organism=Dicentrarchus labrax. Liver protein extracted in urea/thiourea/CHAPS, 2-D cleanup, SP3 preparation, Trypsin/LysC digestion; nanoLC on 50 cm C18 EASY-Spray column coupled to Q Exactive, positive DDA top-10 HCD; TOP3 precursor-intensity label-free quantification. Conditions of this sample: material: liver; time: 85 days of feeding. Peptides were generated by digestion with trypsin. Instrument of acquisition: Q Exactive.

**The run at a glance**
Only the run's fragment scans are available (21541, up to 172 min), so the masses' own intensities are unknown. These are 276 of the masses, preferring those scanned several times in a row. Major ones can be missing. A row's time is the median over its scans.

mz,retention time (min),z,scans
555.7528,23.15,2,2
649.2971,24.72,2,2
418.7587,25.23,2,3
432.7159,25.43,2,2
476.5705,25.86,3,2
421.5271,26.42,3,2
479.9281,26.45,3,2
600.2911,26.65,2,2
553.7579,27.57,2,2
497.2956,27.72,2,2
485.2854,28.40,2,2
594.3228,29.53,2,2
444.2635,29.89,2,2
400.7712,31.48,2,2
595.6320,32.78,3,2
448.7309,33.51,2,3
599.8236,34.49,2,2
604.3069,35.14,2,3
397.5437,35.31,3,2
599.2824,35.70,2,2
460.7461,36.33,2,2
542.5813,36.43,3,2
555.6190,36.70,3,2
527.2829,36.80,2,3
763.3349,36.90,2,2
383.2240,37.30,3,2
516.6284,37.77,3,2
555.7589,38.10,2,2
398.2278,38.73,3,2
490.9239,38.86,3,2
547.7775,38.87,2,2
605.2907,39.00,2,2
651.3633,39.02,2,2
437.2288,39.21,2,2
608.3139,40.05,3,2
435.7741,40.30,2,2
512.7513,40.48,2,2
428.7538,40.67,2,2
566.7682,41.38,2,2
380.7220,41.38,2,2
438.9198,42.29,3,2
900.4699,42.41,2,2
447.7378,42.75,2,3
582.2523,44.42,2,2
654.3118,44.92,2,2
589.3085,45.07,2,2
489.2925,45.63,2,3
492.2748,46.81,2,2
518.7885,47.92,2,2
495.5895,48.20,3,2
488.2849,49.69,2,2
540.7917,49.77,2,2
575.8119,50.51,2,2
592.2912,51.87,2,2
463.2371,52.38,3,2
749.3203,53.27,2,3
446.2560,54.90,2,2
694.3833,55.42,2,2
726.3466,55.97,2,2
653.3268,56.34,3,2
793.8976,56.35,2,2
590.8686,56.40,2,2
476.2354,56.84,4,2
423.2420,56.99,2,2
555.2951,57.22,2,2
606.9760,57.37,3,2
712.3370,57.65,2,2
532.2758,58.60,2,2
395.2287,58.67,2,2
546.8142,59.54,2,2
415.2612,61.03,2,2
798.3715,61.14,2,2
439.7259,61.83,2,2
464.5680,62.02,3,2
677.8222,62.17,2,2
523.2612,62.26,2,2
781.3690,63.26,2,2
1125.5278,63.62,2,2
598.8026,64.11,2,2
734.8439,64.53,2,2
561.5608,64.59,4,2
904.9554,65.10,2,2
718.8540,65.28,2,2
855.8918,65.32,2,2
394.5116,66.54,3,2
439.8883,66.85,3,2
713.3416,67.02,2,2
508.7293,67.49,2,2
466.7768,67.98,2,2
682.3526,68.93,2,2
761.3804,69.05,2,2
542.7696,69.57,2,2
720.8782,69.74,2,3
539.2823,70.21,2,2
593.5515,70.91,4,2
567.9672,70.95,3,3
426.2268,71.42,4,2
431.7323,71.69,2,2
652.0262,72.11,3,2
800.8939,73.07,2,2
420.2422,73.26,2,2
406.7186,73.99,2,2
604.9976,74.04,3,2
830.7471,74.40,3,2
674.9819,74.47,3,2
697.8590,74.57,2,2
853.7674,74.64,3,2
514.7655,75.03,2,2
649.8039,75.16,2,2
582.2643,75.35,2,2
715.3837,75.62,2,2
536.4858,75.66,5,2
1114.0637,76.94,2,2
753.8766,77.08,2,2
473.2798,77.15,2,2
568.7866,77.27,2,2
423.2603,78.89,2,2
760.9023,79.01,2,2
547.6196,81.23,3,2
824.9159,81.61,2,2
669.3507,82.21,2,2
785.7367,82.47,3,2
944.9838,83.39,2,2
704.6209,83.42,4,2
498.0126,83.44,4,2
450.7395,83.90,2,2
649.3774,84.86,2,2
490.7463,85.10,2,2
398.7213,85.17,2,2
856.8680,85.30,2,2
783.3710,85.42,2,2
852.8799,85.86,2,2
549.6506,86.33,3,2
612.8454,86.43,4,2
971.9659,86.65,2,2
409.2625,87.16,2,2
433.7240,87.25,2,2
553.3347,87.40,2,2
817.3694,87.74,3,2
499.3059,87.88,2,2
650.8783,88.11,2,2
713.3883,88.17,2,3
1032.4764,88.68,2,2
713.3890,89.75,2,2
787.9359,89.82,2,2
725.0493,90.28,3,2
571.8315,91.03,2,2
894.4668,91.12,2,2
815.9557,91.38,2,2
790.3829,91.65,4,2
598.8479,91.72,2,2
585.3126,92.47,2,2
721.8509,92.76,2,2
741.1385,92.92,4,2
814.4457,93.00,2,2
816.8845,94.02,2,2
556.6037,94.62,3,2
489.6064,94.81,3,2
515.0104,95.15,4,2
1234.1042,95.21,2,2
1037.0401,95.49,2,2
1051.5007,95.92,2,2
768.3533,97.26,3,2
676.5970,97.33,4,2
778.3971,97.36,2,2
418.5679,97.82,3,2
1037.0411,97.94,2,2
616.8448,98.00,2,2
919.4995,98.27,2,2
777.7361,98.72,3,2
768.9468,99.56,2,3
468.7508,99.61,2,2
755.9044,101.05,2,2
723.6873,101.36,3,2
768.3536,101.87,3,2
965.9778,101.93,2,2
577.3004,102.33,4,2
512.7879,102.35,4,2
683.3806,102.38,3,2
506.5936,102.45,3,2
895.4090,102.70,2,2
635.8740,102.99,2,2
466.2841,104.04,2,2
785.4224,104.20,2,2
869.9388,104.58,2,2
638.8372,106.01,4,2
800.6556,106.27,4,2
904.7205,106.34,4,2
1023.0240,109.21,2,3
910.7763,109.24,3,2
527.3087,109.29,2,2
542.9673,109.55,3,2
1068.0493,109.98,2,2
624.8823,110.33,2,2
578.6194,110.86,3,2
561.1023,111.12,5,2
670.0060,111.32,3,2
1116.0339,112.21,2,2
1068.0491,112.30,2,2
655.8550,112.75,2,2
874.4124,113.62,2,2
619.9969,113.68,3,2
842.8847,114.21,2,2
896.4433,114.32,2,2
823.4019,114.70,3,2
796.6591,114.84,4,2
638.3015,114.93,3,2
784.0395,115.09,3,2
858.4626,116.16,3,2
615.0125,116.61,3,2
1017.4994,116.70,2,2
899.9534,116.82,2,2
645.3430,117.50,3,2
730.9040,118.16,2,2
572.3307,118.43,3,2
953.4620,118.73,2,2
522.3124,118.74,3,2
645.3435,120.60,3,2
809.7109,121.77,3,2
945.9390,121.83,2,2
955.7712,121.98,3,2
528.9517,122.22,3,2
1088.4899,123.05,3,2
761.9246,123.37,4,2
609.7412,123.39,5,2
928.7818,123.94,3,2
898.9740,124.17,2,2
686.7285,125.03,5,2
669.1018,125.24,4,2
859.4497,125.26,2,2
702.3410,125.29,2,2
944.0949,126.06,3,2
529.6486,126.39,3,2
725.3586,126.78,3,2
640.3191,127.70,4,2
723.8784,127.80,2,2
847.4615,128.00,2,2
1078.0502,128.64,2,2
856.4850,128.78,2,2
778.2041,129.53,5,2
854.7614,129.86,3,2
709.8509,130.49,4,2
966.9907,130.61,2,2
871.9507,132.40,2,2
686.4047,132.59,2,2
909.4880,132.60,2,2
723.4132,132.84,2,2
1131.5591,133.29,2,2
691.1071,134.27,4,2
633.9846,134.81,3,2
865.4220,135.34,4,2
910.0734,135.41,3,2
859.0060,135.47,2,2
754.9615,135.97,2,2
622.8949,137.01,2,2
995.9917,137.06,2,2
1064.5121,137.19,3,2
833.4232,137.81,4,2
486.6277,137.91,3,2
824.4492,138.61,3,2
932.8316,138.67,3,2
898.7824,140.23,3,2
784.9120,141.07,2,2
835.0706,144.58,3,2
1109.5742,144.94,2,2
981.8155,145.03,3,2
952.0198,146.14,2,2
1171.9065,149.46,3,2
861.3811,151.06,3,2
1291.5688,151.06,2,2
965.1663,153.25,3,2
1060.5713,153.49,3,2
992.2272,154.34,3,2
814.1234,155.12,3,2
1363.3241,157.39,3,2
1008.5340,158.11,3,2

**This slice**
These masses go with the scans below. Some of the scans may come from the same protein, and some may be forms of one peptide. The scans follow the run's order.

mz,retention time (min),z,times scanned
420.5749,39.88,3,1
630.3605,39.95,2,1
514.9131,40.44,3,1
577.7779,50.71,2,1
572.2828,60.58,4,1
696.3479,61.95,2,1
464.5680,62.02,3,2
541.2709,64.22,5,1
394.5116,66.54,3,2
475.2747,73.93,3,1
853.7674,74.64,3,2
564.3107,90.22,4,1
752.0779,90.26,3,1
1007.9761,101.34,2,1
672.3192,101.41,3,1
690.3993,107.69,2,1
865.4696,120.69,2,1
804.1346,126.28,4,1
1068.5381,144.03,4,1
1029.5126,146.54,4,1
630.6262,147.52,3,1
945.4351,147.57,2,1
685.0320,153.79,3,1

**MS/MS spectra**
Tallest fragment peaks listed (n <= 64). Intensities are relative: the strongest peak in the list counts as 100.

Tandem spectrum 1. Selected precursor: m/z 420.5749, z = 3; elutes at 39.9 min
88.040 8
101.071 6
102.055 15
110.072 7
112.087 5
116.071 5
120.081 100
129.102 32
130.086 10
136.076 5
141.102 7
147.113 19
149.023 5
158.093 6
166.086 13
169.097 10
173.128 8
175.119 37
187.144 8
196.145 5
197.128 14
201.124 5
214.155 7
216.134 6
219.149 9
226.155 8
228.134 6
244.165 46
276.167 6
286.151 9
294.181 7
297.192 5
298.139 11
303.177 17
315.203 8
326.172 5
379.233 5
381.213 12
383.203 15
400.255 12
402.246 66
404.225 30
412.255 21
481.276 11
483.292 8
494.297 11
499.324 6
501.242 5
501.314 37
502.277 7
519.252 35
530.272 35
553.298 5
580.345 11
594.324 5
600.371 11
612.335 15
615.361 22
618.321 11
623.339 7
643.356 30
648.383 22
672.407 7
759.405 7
Assignment: SKVPAEFVVQR
Certainty: 0.99
From: Mannosyl-oligosaccharide glucosidase (mogs, A0A8C4EEN3)
Labelled peaks:
120.081 → imm. F
402.246 → y3
501.314 → y4
175.119 → y1
648.383 → y5
412.255 → b4
303.177 → y2
102.055 → imm. E
612.335 → b6
298.139 → internal PAE
286.151 → y2-17
315.203 → b3
483.292 → b5
759.405 → b7
101.071 → imm. Q
158.093 → y1-17
216.134 → b2
112.087 → imm. R-17
297.192 → b3-18
594.324 → b6-18
Further peaks fit a co-eluting peptide: RPEFIVDGATR [z=3] - y2 276.167, b3 383.203, y4 404.225, y5 519.252, b4 530.272, y6 618.321, b5 643.356

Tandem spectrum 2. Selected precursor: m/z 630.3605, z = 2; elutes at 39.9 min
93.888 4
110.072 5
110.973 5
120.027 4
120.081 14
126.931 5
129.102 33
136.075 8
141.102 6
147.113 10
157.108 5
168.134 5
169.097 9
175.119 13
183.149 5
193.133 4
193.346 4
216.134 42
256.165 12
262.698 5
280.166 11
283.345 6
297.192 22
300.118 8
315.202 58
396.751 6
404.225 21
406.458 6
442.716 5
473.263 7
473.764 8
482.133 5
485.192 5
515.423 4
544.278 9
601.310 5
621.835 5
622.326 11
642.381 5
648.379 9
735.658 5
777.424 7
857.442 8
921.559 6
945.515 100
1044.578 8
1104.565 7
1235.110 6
The same neutral mass as scan 1, in a different charge state and at about the same time. The peaks in common include that scan's b2, b3, y1 and y5.
Assignment: SKVPAEFVVQR
Certainty: 0.99
From: Mannosyl-oligosaccharide glucosidase (mogs, A0A8C4EEN3)
Labelled peaks:
945.515 → y8
315.202 → b3
216.134 → b2
297.192 → b3-18
120.081 → imm. F
175.119 → y1
169.097 → internal PA
648.379 → y5
544.278 → internal PAEFV
473.764 → y8^2+i
1044.578 → y9
777.424 → y6
473.263 → y8^2
141.102 → internal PA-28
157.108 → y1-18

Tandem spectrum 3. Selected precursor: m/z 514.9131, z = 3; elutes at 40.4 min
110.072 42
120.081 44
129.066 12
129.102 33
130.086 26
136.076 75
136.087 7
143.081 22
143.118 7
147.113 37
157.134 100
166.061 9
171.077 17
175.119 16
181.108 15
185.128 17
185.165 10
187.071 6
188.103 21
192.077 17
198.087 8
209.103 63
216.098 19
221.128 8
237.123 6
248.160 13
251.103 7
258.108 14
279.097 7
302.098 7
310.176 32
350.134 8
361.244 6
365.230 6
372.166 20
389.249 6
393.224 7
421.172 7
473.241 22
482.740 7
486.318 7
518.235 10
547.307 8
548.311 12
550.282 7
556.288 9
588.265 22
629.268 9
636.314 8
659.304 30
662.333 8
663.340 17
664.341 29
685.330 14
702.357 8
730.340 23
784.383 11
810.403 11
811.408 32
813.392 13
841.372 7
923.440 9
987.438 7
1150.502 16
Assignment: AIAHYEQAADYYK
Certainty: 0.99
From: N-ethylmaleimide-sensitive factor attachment protein, alpha b (A0A8P4KAY0)
Labelled peaks:
157.134 → a2
136.076 → imm. Y
209.103 → internal AH
110.072 → imm. H
147.113 → y1
129.102 → y1-18
310.176 → y2
659.304 → y5
130.086 → y1-17
730.340 → y6
143.081 → internal AA
473.241 → y3
588.265 → y4
372.166 → internal AHY
185.128 → b2
1150.502 → y9
181.108 → internal AH-28
685.330 → b6
258.108 → internal EQ
813.392 → b7
556.288 → b5
350.134 → internal ADY
421.172 → internal YEQ
393.224 → b4
279.097 → internal DY
251.103 → internal DY-28
987.438 → y8
841.372 → y7-17
237.123 → y3^2
187.071 → internal AD
365.230 → a4

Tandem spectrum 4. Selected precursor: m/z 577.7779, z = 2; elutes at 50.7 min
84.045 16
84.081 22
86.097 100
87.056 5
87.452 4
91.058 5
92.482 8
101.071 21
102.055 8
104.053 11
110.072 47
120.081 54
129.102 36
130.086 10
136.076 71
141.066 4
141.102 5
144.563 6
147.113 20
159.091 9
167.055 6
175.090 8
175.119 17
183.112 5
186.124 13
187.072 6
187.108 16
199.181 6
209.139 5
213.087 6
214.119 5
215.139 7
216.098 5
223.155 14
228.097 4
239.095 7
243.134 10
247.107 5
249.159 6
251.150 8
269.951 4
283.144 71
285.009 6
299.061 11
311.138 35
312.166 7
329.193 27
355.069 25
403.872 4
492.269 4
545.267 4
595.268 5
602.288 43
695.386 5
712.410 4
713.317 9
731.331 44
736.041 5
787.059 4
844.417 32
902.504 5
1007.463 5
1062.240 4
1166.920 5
Assignment: FYIEGSEPGR
Certainty: 0.99
From: Mitochondrial import inner membrane translocase subunit Tim21 (A0A8C4I1N4)
Labelled peaks:
86.097 → imm. L/I
136.076 → imm. Y
283.144 → a2
120.081 → imm. F
731.331 → y7
602.288 → y6
311.138 → b2
844.417 → y8
329.193 → y3
175.119 → y1
84.045 → imm. E-18
243.134 → internal IE
713.317 → y7-18
102.055 → imm. E
215.139 → internal IE-28
312.166 → y3-17
187.072 → internal EG
545.267 → y5

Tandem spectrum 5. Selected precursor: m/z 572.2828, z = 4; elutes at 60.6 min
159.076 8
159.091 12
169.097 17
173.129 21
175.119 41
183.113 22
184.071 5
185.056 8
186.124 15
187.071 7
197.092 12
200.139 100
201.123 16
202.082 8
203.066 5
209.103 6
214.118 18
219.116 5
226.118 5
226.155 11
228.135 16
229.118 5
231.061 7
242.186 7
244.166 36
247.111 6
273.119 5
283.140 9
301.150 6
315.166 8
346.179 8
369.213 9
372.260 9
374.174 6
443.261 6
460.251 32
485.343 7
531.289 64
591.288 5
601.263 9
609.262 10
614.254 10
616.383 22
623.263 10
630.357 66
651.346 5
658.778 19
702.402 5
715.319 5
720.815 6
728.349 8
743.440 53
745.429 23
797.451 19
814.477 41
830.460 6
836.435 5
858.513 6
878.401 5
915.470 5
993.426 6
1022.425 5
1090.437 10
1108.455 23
Assignment: NIDDGTTDRPYSHALVAGIDR
Certainty: 0.90
From: 60S ribosomal protein L27 (rpl27, A0A8C4I127)
Labelled peaks:
200.139 → a2
630.357 → y6
531.289 → y5
743.440 → y7
814.477 → y8
175.119 → y1
460.251 → y4
797.451 → y8-17
228.135 → b2
201.123 → internal ID-28
315.166 → a3
159.076 → internal GT
231.061 → internal DD
209.103 → internal HA
229.118 → internal ID
273.119 → y2-17
203.066 → internal DD-28

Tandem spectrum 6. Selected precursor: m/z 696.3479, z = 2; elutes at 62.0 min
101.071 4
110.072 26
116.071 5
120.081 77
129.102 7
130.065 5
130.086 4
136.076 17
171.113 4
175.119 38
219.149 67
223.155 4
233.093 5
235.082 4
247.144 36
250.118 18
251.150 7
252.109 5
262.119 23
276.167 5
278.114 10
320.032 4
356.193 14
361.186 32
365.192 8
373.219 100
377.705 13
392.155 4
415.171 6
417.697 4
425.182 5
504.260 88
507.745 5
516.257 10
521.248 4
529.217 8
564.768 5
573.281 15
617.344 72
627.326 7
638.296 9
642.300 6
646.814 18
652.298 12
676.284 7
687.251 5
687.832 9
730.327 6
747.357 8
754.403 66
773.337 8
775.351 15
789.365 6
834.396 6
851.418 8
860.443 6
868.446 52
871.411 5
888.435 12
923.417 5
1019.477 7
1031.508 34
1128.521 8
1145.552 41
Assignment: VFNYNHLMPTR
Certainty: 0.99
From: 60S ribosomal protein L27 (rpl27, A0A8C4I127)
Labelled peaks:
373.219 → y3
504.260 → y4
120.081 → imm. F
617.344 → y5
219.149 → a2
754.403 → y6
868.446 → y7
1145.552 → y9
175.119 → y1
247.144 → b2
1031.508 → y8
361.186 → b3
110.072 → imm. H
262.119 → internal FN
250.118 → internal NY-28
646.814 → y10^2
136.076 → imm. Y
775.351 → b6
573.281 → y9^2
356.193 → y3-17
377.705 → y6^2
888.435 → b7
278.114 → internal NY
516.257 → y8^2
638.296 → b5
687.832 → precursor-17^2
851.418 → y7-17
365.192 → internal NHL
529.217 → internal NYNH
1128.521 → y9-17
747.357 → a6
251.150 → internal HL
1019.477 → b8
415.171 → internal YNH
860.443 → a7
564.768 → y9-17^2
871.411 → b7-17
252.109 → internal NH
276.167 → y2
507.745 → y8-17^2
425.182 → internal FNY
392.155 → internal NYN
223.155 → internal HL-28

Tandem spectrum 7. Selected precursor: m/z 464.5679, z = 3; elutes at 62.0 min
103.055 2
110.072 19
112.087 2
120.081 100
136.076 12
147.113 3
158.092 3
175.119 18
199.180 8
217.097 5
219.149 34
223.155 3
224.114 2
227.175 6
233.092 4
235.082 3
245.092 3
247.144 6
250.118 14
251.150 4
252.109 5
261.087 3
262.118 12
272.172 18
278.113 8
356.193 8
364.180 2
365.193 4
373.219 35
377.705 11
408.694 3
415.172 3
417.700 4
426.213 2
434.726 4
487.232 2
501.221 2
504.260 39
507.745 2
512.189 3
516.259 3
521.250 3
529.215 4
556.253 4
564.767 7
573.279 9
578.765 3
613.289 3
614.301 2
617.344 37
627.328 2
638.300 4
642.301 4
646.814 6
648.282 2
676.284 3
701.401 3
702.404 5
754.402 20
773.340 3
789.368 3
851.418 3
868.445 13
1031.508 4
Same neutral mass as scan 6, at another charge and at about the same time. The peaks in common include scan 6's y5, y6, y6^2, y7, y8, y8^2, y9^2 and y10^2.
Assignment: VFNYNHLMPTR
Certainty: 0.99
From: 60S ribosomal protein L27 (rpl27, A0A8C4I127)
Labelled peaks:
120.081 → imm. F
504.260 → y4
617.344 → y5
373.219 → y3
219.149 → a2
754.402 → y6
110.072 → imm. H
175.119 → y1
250.118 → internal NY-28
868.445 → y7
262.118 → internal FN
136.076 → imm. Y
377.705 → y6^2
573.279 → y9^2
278.113 → internal NY
356.193 → y3-17
564.767 → y9-17^2
646.814 → y10^2
247.144 → b2
252.109 → internal NH
638.300 → b5
1031.508 → y8
529.215 → internal NYNH
251.150 → internal HL
434.726 → y7^2
365.193 → internal NHL
158.092 → y1-17
516.259 → y8^2
851.418 → y7-17
415.172 → internal YNH
223.155 → internal HL-28
426.213 → y7-17^2
507.745 → y8-17^2
112.087 → imm. R-17
224.114 → internal NH-28
487.232 → y4-17

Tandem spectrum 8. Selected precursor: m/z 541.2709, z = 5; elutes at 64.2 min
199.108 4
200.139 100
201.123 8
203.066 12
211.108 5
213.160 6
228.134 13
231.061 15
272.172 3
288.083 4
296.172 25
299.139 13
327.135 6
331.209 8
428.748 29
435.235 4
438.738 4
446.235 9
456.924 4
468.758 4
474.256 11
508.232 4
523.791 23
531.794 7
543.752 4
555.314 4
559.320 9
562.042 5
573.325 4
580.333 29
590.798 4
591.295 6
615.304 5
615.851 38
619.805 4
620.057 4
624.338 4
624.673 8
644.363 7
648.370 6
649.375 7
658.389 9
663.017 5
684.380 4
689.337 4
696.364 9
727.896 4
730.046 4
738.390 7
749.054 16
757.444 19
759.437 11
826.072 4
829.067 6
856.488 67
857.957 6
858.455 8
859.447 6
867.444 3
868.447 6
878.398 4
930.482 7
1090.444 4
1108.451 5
Assignment: NIDDGTTDRPYSHALVAGIDRYPR
Certainty: 0.99
From: 60S ribosomal protein L27 (rpl27, A0A8C4I127)
Labelled peaks:
200.139 → a2
615.851 → y11^2
580.333 → y10^2
296.172 → y4^2
523.791 → y9^2
749.054 → y20^3
231.061 → internal DD
228.134 → b2
203.066 → internal DD-28
474.256 → y8^2
696.364 → y18^3
624.673 → y16^3+i
858.455 → y7-18
930.482 → y8-17
859.447 → y7-17
213.160 → internal LV
857.957 → y15^2
211.108 → b2-17
684.380 → y12^2
727.896 → y13^2
689.337 → y5-17
435.235 → y3
573.325 → y4-18
730.046 → y19^3
624.338 → y16^3
438.738 → y7^2
288.083 → internal DDG
272.172 → y2

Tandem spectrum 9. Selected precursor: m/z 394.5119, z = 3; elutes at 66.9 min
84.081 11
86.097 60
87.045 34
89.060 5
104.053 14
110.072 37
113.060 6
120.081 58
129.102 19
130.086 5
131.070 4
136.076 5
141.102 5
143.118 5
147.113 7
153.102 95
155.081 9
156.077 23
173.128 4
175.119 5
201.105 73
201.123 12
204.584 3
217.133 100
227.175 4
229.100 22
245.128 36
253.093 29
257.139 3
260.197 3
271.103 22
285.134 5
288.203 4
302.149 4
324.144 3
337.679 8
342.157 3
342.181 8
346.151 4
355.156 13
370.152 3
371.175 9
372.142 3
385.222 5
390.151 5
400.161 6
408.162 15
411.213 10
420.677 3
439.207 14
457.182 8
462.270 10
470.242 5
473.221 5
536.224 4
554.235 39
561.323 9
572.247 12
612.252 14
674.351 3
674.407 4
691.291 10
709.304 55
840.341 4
Assignment: PFPMPGFHDH
Certainty: 0.99
From: Serine hydroxymethyltransferase (SHMT2, E6ZF77)
Labelled peaks:
217.133 → a2
201.105 → internal PM-28
120.081 → imm. F
709.304 → y6
554.235 → internal PGFHD
110.072 → imm. H
245.128 → b2
253.093 → y2-18
156.077 → y1
229.100 → internal PM
271.103 → y2
408.162 → y3
439.207 → internal PGFH
104.053 → imm. M
612.252 → y5
355.156 → y6^2
691.291 → y6-18
155.081 → internal PG
342.181 → b3
457.182 → internal GFHD
400.161 → internal FHD
285.134 → internal FH
473.221 → b4
390.151 → y3-18
840.341 → y7
302.149 → internal PGF
346.151 → y6-18^2
204.584 → y3^2
342.157 → internal GFH
420.677 → y7^2
257.139 → internal FH-28

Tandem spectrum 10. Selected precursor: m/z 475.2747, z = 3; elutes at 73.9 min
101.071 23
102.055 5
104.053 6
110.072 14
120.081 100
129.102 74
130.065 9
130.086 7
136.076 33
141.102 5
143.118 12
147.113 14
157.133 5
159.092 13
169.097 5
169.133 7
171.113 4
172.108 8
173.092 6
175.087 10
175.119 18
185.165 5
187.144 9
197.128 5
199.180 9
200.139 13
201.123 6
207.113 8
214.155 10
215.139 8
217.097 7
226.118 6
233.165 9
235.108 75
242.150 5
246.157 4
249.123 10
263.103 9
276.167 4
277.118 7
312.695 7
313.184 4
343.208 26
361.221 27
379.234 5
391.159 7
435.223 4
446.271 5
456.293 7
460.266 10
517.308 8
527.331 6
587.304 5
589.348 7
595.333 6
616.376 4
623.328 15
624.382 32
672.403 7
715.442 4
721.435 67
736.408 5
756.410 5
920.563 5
Assignment: DFQLAKPPAIPAR
Certainty: 0.99
From: DAB adaptor protein 2 (dab2, A0A8C4F0X1)
Labelled peaks:
120.081 → imm. F
235.108 → a2
721.435 → y7
624.382 → y6
361.221 → y7^2
343.208 → y3
101.071 → imm. Q
175.119 → y1
200.139 → internal AK
214.155 → internal QL-28
263.103 → b2
172.108 → y3^2
391.159 → b3
456.293 → y4
312.695 → y6^2
527.331 → y5
169.097 → internal PA
379.234 → internal PPAI
242.150 → internal QL
141.102 → internal PA-28
920.563 → y9
313.184 → internal QLA
246.157 → y2

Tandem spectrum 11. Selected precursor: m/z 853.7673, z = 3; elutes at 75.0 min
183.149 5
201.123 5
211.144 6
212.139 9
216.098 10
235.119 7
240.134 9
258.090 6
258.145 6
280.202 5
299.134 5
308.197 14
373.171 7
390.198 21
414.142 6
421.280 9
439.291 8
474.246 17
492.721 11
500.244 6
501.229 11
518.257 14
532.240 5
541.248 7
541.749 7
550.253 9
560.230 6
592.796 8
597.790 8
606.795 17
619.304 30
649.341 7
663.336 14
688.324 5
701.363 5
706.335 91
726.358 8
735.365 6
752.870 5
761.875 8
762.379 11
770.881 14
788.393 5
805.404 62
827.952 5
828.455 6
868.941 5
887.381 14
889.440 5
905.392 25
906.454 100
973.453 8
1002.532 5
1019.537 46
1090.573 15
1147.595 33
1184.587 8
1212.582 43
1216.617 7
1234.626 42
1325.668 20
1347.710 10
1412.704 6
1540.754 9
Assignment: no peptide assigned

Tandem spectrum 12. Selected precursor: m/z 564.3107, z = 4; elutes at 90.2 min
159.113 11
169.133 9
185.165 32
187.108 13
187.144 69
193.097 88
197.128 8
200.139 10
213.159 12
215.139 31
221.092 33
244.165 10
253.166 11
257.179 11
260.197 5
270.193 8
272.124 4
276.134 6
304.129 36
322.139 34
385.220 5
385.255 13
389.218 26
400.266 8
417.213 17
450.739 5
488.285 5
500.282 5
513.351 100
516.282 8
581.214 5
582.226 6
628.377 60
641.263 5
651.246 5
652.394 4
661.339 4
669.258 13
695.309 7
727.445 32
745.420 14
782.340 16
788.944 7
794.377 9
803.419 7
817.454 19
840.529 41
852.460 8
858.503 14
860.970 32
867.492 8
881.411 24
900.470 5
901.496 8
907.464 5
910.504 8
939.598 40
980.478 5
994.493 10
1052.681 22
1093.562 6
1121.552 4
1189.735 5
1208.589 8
Assignment: GYTLVSGGTDNHLVLVDLRPK
Certainty: 0.99
From: Serine hydroxymethyltransferase (SHMT2, E6ZF77)
Labelled peaks:
513.351 → y4
193.097 → a2
187.144 → internal TL-28
628.377 → y5
840.529 → y7
939.598 → y8
304.129 → b3-18
322.139 → b3
221.092 → b2
727.445 → y6
185.165 → internal LV-28
860.970 → y16^2
215.139 → internal TL
1052.681 → y9
817.454 → y15^2
417.213 → b4-18
187.108 → internal VS
213.159 → internal LV
257.179 → y4^2
159.113 → internal VS-28
244.165 → y2
400.266 → y3
516.282 → b5-18
197.128 → internal TL-18
852.460 → y16-17^2
901.496 → y17-18^2
270.193 → internal LR
910.504 → y17^2
788.944 → y14^2
1189.735 → y10
385.220 → internal DLR
652.394 → y11^2

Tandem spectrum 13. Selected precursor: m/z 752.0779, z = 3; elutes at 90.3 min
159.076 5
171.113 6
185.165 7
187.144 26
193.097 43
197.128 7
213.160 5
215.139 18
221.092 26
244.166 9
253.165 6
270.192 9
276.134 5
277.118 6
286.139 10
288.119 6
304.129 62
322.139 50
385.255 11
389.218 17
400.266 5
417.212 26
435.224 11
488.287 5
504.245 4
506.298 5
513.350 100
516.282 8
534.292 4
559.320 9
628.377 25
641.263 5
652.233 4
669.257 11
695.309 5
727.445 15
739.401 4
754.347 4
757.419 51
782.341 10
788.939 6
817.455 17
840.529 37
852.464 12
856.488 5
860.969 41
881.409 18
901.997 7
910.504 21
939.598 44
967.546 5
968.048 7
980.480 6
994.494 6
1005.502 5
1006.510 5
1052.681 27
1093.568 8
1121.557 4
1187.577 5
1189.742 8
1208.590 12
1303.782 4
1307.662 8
Same neutral mass as scan 12, at another charge and at about the same time. Recurring here: that scan's y7, y8, y9, y10, y14^2, y15^2, y16^2 and y17^2.
Assignment: GYTLVSGGTDNHLVLVDLRPK
Certainty: 0.99
From: Serine hydroxymethyltransferase (SHMT2, E6ZF77)
Labelled peaks:
513.350 → y4
304.129 → b3-18
322.139 → b3
939.598 → y8
193.097 → a2
860.969 → y16^2
840.529 → y7
1052.681 → y9
221.092 → b2
187.144 → internal TL-28
417.212 → b4-18
628.377 → y5
910.504 → y17^2
215.139 → internal TL
817.455 → y15^2
727.445 → y6
852.464 → y16-17^2
435.224 → b4
270.192 → internal LR
244.166 → y2
1189.742 → y10
516.282 → b5-18
185.165 → internal LV-28
901.997 → y17-17^2
197.128 → internal TL-18
788.939 → y14^2
159.076 → internal GT
506.298 → a5
400.266 → y3
213.160 → internal LV
1303.782 → y11
534.292 → b5

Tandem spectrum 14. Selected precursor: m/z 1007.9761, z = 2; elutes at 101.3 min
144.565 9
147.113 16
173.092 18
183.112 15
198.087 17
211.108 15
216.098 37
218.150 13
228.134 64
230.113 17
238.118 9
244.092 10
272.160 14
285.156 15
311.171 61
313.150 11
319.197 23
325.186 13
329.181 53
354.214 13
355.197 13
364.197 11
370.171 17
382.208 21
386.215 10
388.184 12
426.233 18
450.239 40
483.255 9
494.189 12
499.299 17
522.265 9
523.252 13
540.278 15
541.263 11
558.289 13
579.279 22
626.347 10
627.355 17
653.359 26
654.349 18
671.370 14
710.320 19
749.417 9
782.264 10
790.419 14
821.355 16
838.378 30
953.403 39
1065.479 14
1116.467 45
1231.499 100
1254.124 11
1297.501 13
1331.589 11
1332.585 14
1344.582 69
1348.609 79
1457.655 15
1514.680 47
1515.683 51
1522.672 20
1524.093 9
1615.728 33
Assignment: LNTATGLIDYDQMEMTAK
Certainty: 0.99
From: Serine hydroxymethyltransferase (SHMT2, E6ZF77)
Labelled peaks:
1231.499 → y10
1344.582 → y11
228.134 → b2
311.171 → b3-18
329.181 → b3
1515.683 → y13+i
1514.680 → y13
1116.467 → y9
450.239 → y4
953.403 → y8
216.098 → internal NT
1615.728 → y14
838.378 → y7
653.359 → b7-18
319.197 → y3
579.279 → y5
382.208 → b4-18
710.320 → y6
654.349 → b7-17
173.092 → internal TA
198.087 → internal NT-18
230.113 → internal ATG
147.113 → y1
821.355 → y7-17
540.278 → b6-18
1457.655 → y12
211.108 → b2-17
272.160 → internal TGL
671.370 → b7
558.289 → b6
218.150 → y2
388.184 → internal NTAT
541.263 → b6-17
244.092 → internal DQ
483.255 → b5-18

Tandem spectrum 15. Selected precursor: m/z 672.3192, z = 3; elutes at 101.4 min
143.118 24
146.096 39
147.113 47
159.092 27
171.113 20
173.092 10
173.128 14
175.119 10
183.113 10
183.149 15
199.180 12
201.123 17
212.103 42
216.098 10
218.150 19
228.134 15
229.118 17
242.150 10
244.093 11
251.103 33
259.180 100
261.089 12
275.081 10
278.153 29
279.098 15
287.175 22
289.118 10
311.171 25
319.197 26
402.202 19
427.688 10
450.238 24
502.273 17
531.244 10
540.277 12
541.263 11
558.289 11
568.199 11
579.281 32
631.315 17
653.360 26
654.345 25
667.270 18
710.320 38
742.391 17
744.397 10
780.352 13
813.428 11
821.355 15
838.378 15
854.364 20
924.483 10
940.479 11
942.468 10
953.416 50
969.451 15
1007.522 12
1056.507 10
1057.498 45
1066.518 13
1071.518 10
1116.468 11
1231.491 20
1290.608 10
Same neutral mass as scan 14, at another charge and at about the same time. Recurring here: that scan's y2, y3, y4, y5, y6, y7, y9 and y10.
Assignment: LNTATGLIDYDQMEMTAK
Certainty: 0.99
From: Serine hydroxymethyltransferase (SHMT2, E6ZF77)
Labelled peaks:
147.113 → y1
710.320 → y6
579.281 → y5
653.360 → b7-18
319.197 → y3
654.345 → b7-17
311.171 → b3-18
450.238 → y4
1231.491 → y10
218.150 → y2
201.123 → y2-17
838.378 → y7
228.134 → b2
821.355 → y7-17
540.277 → b6-18
558.289 → b6
1116.468 → y9
541.263 → b6-17

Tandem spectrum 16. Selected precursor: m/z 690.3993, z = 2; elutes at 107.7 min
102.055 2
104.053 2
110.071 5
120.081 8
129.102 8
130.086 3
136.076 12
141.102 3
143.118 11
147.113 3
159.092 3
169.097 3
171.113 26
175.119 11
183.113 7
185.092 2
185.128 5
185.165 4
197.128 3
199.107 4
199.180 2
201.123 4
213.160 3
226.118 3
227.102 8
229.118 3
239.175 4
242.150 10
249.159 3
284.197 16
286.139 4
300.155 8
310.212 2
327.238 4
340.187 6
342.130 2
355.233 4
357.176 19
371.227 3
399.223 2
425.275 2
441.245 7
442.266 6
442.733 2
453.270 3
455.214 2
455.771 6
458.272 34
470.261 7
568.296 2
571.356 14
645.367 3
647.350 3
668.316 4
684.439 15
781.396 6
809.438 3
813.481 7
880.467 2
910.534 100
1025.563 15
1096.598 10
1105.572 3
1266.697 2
Assignment: IGLADPELLPSVR
Certainty: 0.99
From: Ferroptosis suppressor protein 1 (aifm2, A0A8C4I1C3)
Labelled peaks:
910.534 → y8
458.272 → y4
171.113 → b2
357.176 → internal GLAD
284.197 → b3
684.439 → y6
1025.563 → y9
571.356 → y5
143.118 → a2
175.119 → y1
242.150 → internal GLA
1096.598 → y10
300.155 → internal LAD
227.102 → internal PE
441.245 → y4-17
813.481 → y7
470.261 → b5
442.266 → a5
340.187 → internal PEL
455.771 → y8^2
185.128 → internal LA
355.233 → b4
199.107 → internal PE-28
327.238 → a4
453.270 → internal PELL
809.438 → b8
455.214 → internal DPEL
342.130 → internal DPE
102.055 → imm. E
185.092 → internal PS
1266.697 → y12

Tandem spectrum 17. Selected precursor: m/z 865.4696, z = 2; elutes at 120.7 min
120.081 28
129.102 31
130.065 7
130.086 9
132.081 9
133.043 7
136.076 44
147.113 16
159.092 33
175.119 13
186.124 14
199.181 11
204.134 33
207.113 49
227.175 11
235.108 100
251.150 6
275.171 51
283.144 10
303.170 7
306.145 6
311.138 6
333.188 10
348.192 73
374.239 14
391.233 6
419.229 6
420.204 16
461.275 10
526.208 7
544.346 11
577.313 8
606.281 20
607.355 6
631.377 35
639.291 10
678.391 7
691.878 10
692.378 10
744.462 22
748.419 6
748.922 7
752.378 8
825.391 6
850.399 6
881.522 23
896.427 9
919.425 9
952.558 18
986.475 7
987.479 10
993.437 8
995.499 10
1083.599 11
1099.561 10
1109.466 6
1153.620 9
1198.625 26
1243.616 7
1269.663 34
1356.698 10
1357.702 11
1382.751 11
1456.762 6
Assignment: AYLLADMAHISGLVAGK
Certainty: 0.99
From: Serine hydroxymethyltransferase (SHMT2, E6ZF77)
Labelled peaks:
235.108 → b2
348.192 → b3
275.171 → y3
207.113 → a2
136.076 → imm. Y
631.377 → y7
1269.663 → y13
204.134 → y2
129.102 → y1-18
1198.625 → y12
881.522 → y9
744.462 → y8
952.558 → y10
147.113 → y1
374.239 → y4
186.124 → y2-18
1382.751 → y14
1083.599 → y11
227.175 → internal LL
199.181 → internal LL-28
544.346 → y6
1357.702 → b13+i
461.275 → b4
1099.561 → b10
1356.698 → b13
692.378 → y14^2+i
691.878 → y14^2
130.086 → y1-17
1243.616 → b12
986.475 → b9
748.922 → y15^2+i
748.419 → y15^2
251.150 → internal HI

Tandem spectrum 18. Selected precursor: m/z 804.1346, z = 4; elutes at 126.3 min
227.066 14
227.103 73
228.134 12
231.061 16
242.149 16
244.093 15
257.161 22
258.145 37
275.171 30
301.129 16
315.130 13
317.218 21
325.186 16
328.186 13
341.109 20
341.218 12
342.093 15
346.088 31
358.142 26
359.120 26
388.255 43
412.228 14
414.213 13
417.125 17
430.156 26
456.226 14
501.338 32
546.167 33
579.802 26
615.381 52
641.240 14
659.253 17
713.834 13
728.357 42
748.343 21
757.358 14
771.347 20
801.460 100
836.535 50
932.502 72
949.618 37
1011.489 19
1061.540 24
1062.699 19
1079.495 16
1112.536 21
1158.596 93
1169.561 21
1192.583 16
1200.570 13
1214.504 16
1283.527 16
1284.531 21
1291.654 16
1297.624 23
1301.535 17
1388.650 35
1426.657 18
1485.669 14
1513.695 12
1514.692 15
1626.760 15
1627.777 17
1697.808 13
Assignment: IVDEDRPWTGQESLAQDDPEMWNLLQK
Certainty: 0.99
From: Serine hydroxymethyltransferase (SHMT2, E6ZF77)
Labelled peaks:
801.460 → y6
1158.596 → y9
227.103 → internal PE
932.502 → y7
615.381 → y5
388.255 → y3
728.357 → b6
258.145 → y2-17
1388.650 → y11
501.338 → y4
275.171 → y2
358.142 → internal PEM
359.120 → internal QDD
430.156 → internal AQDD
579.802 → y9^2
1061.540 → y8
1297.624 → b11
257.161 → y2-18
748.343 → b13-18^2
1169.561 → b10
1112.536 → b9
771.347 → internal PEMWNL
1011.489 → b8
1426.657 → b12
1627.777 → b14+i
242.149 → internal LQ
301.129 → internal WN
231.061 → internal DD
244.093 → internal QD
1626.760 → b14
1514.692 → b13+i
414.213 → internal WNL
315.130 → internal GQE
328.186 → b3
1697.808 → b15
713.834 → b12^2
341.218 → internal NLL
1513.695 → b13
228.134 → internal NL

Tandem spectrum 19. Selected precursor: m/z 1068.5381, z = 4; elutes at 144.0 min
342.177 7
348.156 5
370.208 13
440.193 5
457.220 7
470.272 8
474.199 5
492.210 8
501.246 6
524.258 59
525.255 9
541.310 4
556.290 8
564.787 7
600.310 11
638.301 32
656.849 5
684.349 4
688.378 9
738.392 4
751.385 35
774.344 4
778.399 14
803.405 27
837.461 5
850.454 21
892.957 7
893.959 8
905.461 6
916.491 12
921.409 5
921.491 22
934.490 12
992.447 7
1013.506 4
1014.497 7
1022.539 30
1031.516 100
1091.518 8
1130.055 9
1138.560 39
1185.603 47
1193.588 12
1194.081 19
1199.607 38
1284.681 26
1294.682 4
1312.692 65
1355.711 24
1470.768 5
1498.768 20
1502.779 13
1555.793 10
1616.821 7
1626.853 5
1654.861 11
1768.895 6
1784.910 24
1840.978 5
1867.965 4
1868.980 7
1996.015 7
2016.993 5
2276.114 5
Assignment: RALEAFDLDPALWGVNVQPYSGSPANFAVYTAVLNPHDR
Certainty: 0.99
From: Serine hydroxymethyltransferase (SHMT2, E6ZF77)
Labelled peaks:
1031.516 → b9
1312.692 → b12
524.258 → y4
1185.603 → y10
1138.560 → y21^2
1199.607 → b11
751.385 → y6
638.301 → y5
1022.539 → y9
803.405 → b7
1284.681 → y11
1784.910 → y16
1355.711 → y12
921.491 → y8
850.454 → y7
1498.768 → b13
1194.081 → y22-17^2
778.399 → b14^2
1502.779 → y13
370.208 → internal GVNV
916.491 → b8
1193.588 → y22-18^2
934.490 → b17^2
1654.861 → b15
600.310 → b11^2
1555.793 → b14
1130.055 → y21-17^2
688.378 → b6
492.210 → internal PYSGS
470.272 → b4
1014.497 → b9-17
1996.015 → b18
892.957 → y16^2
342.177 → internal NVQ
564.787 → b10^2
457.220 → internal WGVN
1616.821 → y14
1868.980 → b17+i
1768.895 → b16
501.246 → internal PANFA
2276.114 → y21
348.156 → internal EAF
1470.768 → a13
656.849 → b12^2
1867.965 → b17
1294.682 → b12-18
541.310 → b5
1013.506 → b9-18

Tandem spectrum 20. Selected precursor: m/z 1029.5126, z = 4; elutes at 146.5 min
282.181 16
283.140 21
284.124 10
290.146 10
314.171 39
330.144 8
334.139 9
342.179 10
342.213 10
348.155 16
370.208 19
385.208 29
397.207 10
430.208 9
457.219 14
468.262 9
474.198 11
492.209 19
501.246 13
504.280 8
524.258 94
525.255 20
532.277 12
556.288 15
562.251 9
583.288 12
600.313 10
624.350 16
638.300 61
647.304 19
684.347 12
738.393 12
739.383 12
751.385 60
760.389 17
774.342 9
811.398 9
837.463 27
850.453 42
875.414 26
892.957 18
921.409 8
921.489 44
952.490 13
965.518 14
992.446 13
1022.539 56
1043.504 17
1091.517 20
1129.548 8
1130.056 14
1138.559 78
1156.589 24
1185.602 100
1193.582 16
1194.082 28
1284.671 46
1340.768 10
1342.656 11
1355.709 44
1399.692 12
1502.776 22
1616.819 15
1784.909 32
Against scan 19, this peptide measures about 156.10 Da lighter. The peaks in common include that scan's y10, y11, y12, y13, y14, y16, y16^2 and y21^2. Moved by the same mass: scan 19's b4 to 314.171 (b3 here), b5 to 385.208 (b4 here), b6 to 532.277 (b5 here), b7 to 647.304 (b6 here), b8 to 760.389 (b7 here).
Assignment: ALEAFDLDPALWGVNVQPYSGSPANFAVYTAVLNPHDR
Certainty: 0.99
From: Serine hydroxymethyltransferase (SHMT2, E6ZF77)
Labelled peaks:
1185.602 → y10
524.258 → y4
1138.559 → y21^2
638.300 → y5
751.385 → y6
1022.539 → y9
1284.671 → y11
921.489 → y8
1355.709 → y12
850.453 → y7
314.171 → b3
1784.909 → y16
385.208 → b4
1194.082 → y22-17^2
875.414 → b8
1156.589 → b11
1502.776 → y13
283.140 → internal PAN
370.208 → internal GVNV
647.304 → b6
492.209 → internal PYSGS
892.957 → y16^2
760.389 → b7
1043.504 → b10
282.181 → internal PAL
348.155 → internal EAF
624.350 → internal PALWGV
1193.582 → y22-18^2
1616.819 → y14
1130.056 → y21-17^2
457.219 → internal WGVN
501.246 → internal PANFA
532.277 → b5
1399.692 → b13
284.124 → internal DPA
342.179 → internal NVQ
290.146 → y2
600.313 → internal PANFAV
397.207 → internal LDPA
468.262 → internal PALW
334.139 → internal AFD
430.208 → internal PANF
330.144 → internal EAF-18
504.280 → a5
1129.548 → y21-18^2

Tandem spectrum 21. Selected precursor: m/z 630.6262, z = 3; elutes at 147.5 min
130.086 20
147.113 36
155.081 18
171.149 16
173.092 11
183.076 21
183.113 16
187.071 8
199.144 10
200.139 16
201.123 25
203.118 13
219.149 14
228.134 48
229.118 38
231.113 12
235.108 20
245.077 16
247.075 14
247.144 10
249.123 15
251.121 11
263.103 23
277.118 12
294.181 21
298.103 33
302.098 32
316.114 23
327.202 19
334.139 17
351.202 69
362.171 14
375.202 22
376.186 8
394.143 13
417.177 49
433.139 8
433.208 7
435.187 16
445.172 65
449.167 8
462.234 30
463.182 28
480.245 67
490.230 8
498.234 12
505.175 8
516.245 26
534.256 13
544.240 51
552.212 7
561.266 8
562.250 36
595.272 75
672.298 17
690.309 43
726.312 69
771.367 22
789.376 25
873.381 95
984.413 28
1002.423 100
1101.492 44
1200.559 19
Assignment: EADFVQVVEFMDEGFK
Certainty: 0.99
From: Serine hydroxymethyltransferase (SHMT2, E6ZF77)
Labelled peaks:
1002.423 → y8
873.381 → y7
595.272 → y5
726.312 → y6
351.202 → y3
480.245 → y4
445.172 → b4-18
544.240 → b5-18
228.134 → internal VQ
1101.492 → y9
690.309 → b6
229.118 → internal VE
562.250 → b5
147.113 → y1
298.103 → b3-18
302.098 → internal DEG
462.234 → y4-18
463.182 → b4
984.413 → y8-18
201.123 → internal VE-28
789.376 → b7
263.103 → internal DF
316.114 → b3
375.202 → internal FVQ
771.367 → b7-18
183.076 → b2-18
294.181 → y2
235.108 → internal DF-28
130.086 → y1-17
327.202 → internal VQV
1200.559 → y10
672.298 → b6-18
334.139 → internal ADF
435.187 → a4
171.149 → internal VV-28
200.139 → internal VQ-28
245.077 → internal DE
249.123 → internal EF-28
362.171 → internal DFV
219.149 → internal FV-28
247.075 → internal MD
534.256 → a5
394.143 → internal FMD
277.118 → internal EF
173.092 → a2
199.144 → internal VV
247.144 → internal FV
187.071 → internal AD
490.230 → internal DFVQ
376.186 → internal VEF
433.139 → internal MDEG
449.167 → internal DEGF
433.208 → internal ADFV

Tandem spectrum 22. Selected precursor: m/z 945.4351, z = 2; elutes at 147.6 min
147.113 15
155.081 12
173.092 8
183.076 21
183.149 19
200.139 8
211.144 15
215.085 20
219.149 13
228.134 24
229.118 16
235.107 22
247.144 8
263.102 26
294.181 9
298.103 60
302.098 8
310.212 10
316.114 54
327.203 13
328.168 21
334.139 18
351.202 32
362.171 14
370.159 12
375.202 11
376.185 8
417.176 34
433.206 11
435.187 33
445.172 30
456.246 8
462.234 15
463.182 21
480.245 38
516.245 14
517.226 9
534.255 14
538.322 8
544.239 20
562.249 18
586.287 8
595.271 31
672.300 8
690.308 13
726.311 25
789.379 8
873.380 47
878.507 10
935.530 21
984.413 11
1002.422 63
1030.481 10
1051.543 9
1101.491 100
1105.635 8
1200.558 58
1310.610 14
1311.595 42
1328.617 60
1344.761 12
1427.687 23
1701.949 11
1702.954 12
Same neutral mass as scan 21, in a different charge state and at about the same time. Shared peaks include scan 21's y3, y4, y5, y6, y7, y8, y9 and y10.
Assignment: EADFVQVVEFMDEGFK
Certainty: 0.99
From: Serine hydroxymethyltransferase (SHMT2, E6ZF77)
Labelled peaks:
1101.491 → y9
1002.422 → y8
298.103 → b3-18
1328.617 → y11
1200.558 → y10
316.114 → b3
873.380 → y7
1311.595 → y11-17
480.245 → y4
435.187 → a4
351.202 → y3
595.271 → y5
445.172 → b4-18
263.102 → internal DF
726.311 → y6
228.134 → internal VQ
1427.687 → y12
235.107 → internal DF-28
183.076 → b2-18
463.182 → b4
544.239 → b5-18
334.139 → internal ADF
562.249 → b5
229.118 → internal VE
462.234 → y4-18
147.113 → y1
362.171 → internal DFV
1310.610 → y11-18
534.255 → a5
327.203 → internal VQV
219.149 → internal FV-28
690.308 → b6
433.206 → internal ADFV
984.413 → y8-18
375.202 → internal FVQ
294.181 → y2
173.092 → a2
247.144 → internal FV
376.185 → internal VEF
200.139 → internal VQ-28
456.246 → internal QVVE
789.379 → b7
302.098 → internal DEG
672.300 → b6-18

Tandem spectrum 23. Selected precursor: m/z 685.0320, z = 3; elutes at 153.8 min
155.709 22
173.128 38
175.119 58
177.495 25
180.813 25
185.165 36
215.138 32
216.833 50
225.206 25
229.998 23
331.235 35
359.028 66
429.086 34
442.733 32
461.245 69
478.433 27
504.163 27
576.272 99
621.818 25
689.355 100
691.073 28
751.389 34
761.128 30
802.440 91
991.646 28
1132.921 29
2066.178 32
Assignment: MASLLDGVFAFVLLDTANR
Certainty: 0.90
From: Asparagine synthetase [glutamine-hydrolyzing] (asns, A0A8C4IA93)
Labelled peaks:
689.355 → y6
576.272 → y5
802.440 → y7
461.245 → y4
175.119 → y1

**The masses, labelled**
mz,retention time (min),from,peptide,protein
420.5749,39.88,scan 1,SKVPAEFVVQR,mogs
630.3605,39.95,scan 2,SKVPAEFVVQR,mogs
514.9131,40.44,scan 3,AIAHYEQAADYYK,"N-ethylmaleimide-sensitive factor attachment protein, alpha b (A0A8P4KAY0)"
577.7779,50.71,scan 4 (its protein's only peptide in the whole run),FYIEGSEPGR,Mitochondrial import inner membrane translocase subunit Tim21 (A0A8C4I1N4) (rests on one peptide)
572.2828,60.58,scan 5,NIDDGTTDRPYSHALVAGIDR,rpl27
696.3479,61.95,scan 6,VFNYNHLMPTR,rpl27
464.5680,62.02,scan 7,VFNYNHLMPTR,rpl27
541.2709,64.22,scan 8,NIDDGTTDRPYSHALVAGIDRYPR,rpl27
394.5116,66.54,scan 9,PFPMPGFHDH,SHMT2
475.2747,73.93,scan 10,DFQLAKPPAIPAR,dab2
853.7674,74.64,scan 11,unlabelled,-
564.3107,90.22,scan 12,GYTLVSGGTDNHLVLVDLRPK,SHMT2
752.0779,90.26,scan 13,GYTLVSGGTDNHLVLVDLRPK,SHMT2
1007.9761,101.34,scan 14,LNTATGLIDYDQMEMTAK,SHMT2
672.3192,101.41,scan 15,LNTATGLIDYDQMEMTAK,SHMT2
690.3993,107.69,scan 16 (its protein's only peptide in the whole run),IGLADPELLPSVR,aifm2 (rests on one peptide)
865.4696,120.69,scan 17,AYLLADMAHISGLVAGK,SHMT2
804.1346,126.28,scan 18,IVDEDRPWTGQESLAQDDPEMWNLLQK,SHMT2
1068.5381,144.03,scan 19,RALEAFDLDPALWGVNVQPYSGSPANFAVYTAVLNPHDR,SHMT2
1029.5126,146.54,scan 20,ALEAFDLDPALWGVNVQPYSGSPANFAVYTAVLNPHDR,SHMT2
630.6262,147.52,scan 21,EADFVQVVEFMDEGFK,SHMT2
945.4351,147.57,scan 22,EADFVQVVEFMDEGFK,SHMT2
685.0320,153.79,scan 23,MASLLDGVFAFVLLDTANR,asns

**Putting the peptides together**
- Scans 5, 6, 7 and 8: 3 peptides of 60S ribosomal protein L27 (rpl27, A0A8C4I127). These scans cover residues 28-51 and 74-84 of its 136 residues.
- Scans 9, 12, 13, 14, 15, 17, 18, 19, 20, 21 and 22: 8 peptides of Serine hydroxymethyltransferase (SHMT2, E6ZF77). These scans cover residues 46-72, 132-170, 207-224, 256-272, 378-398, 447-462 and 504-513 of its 513 residues.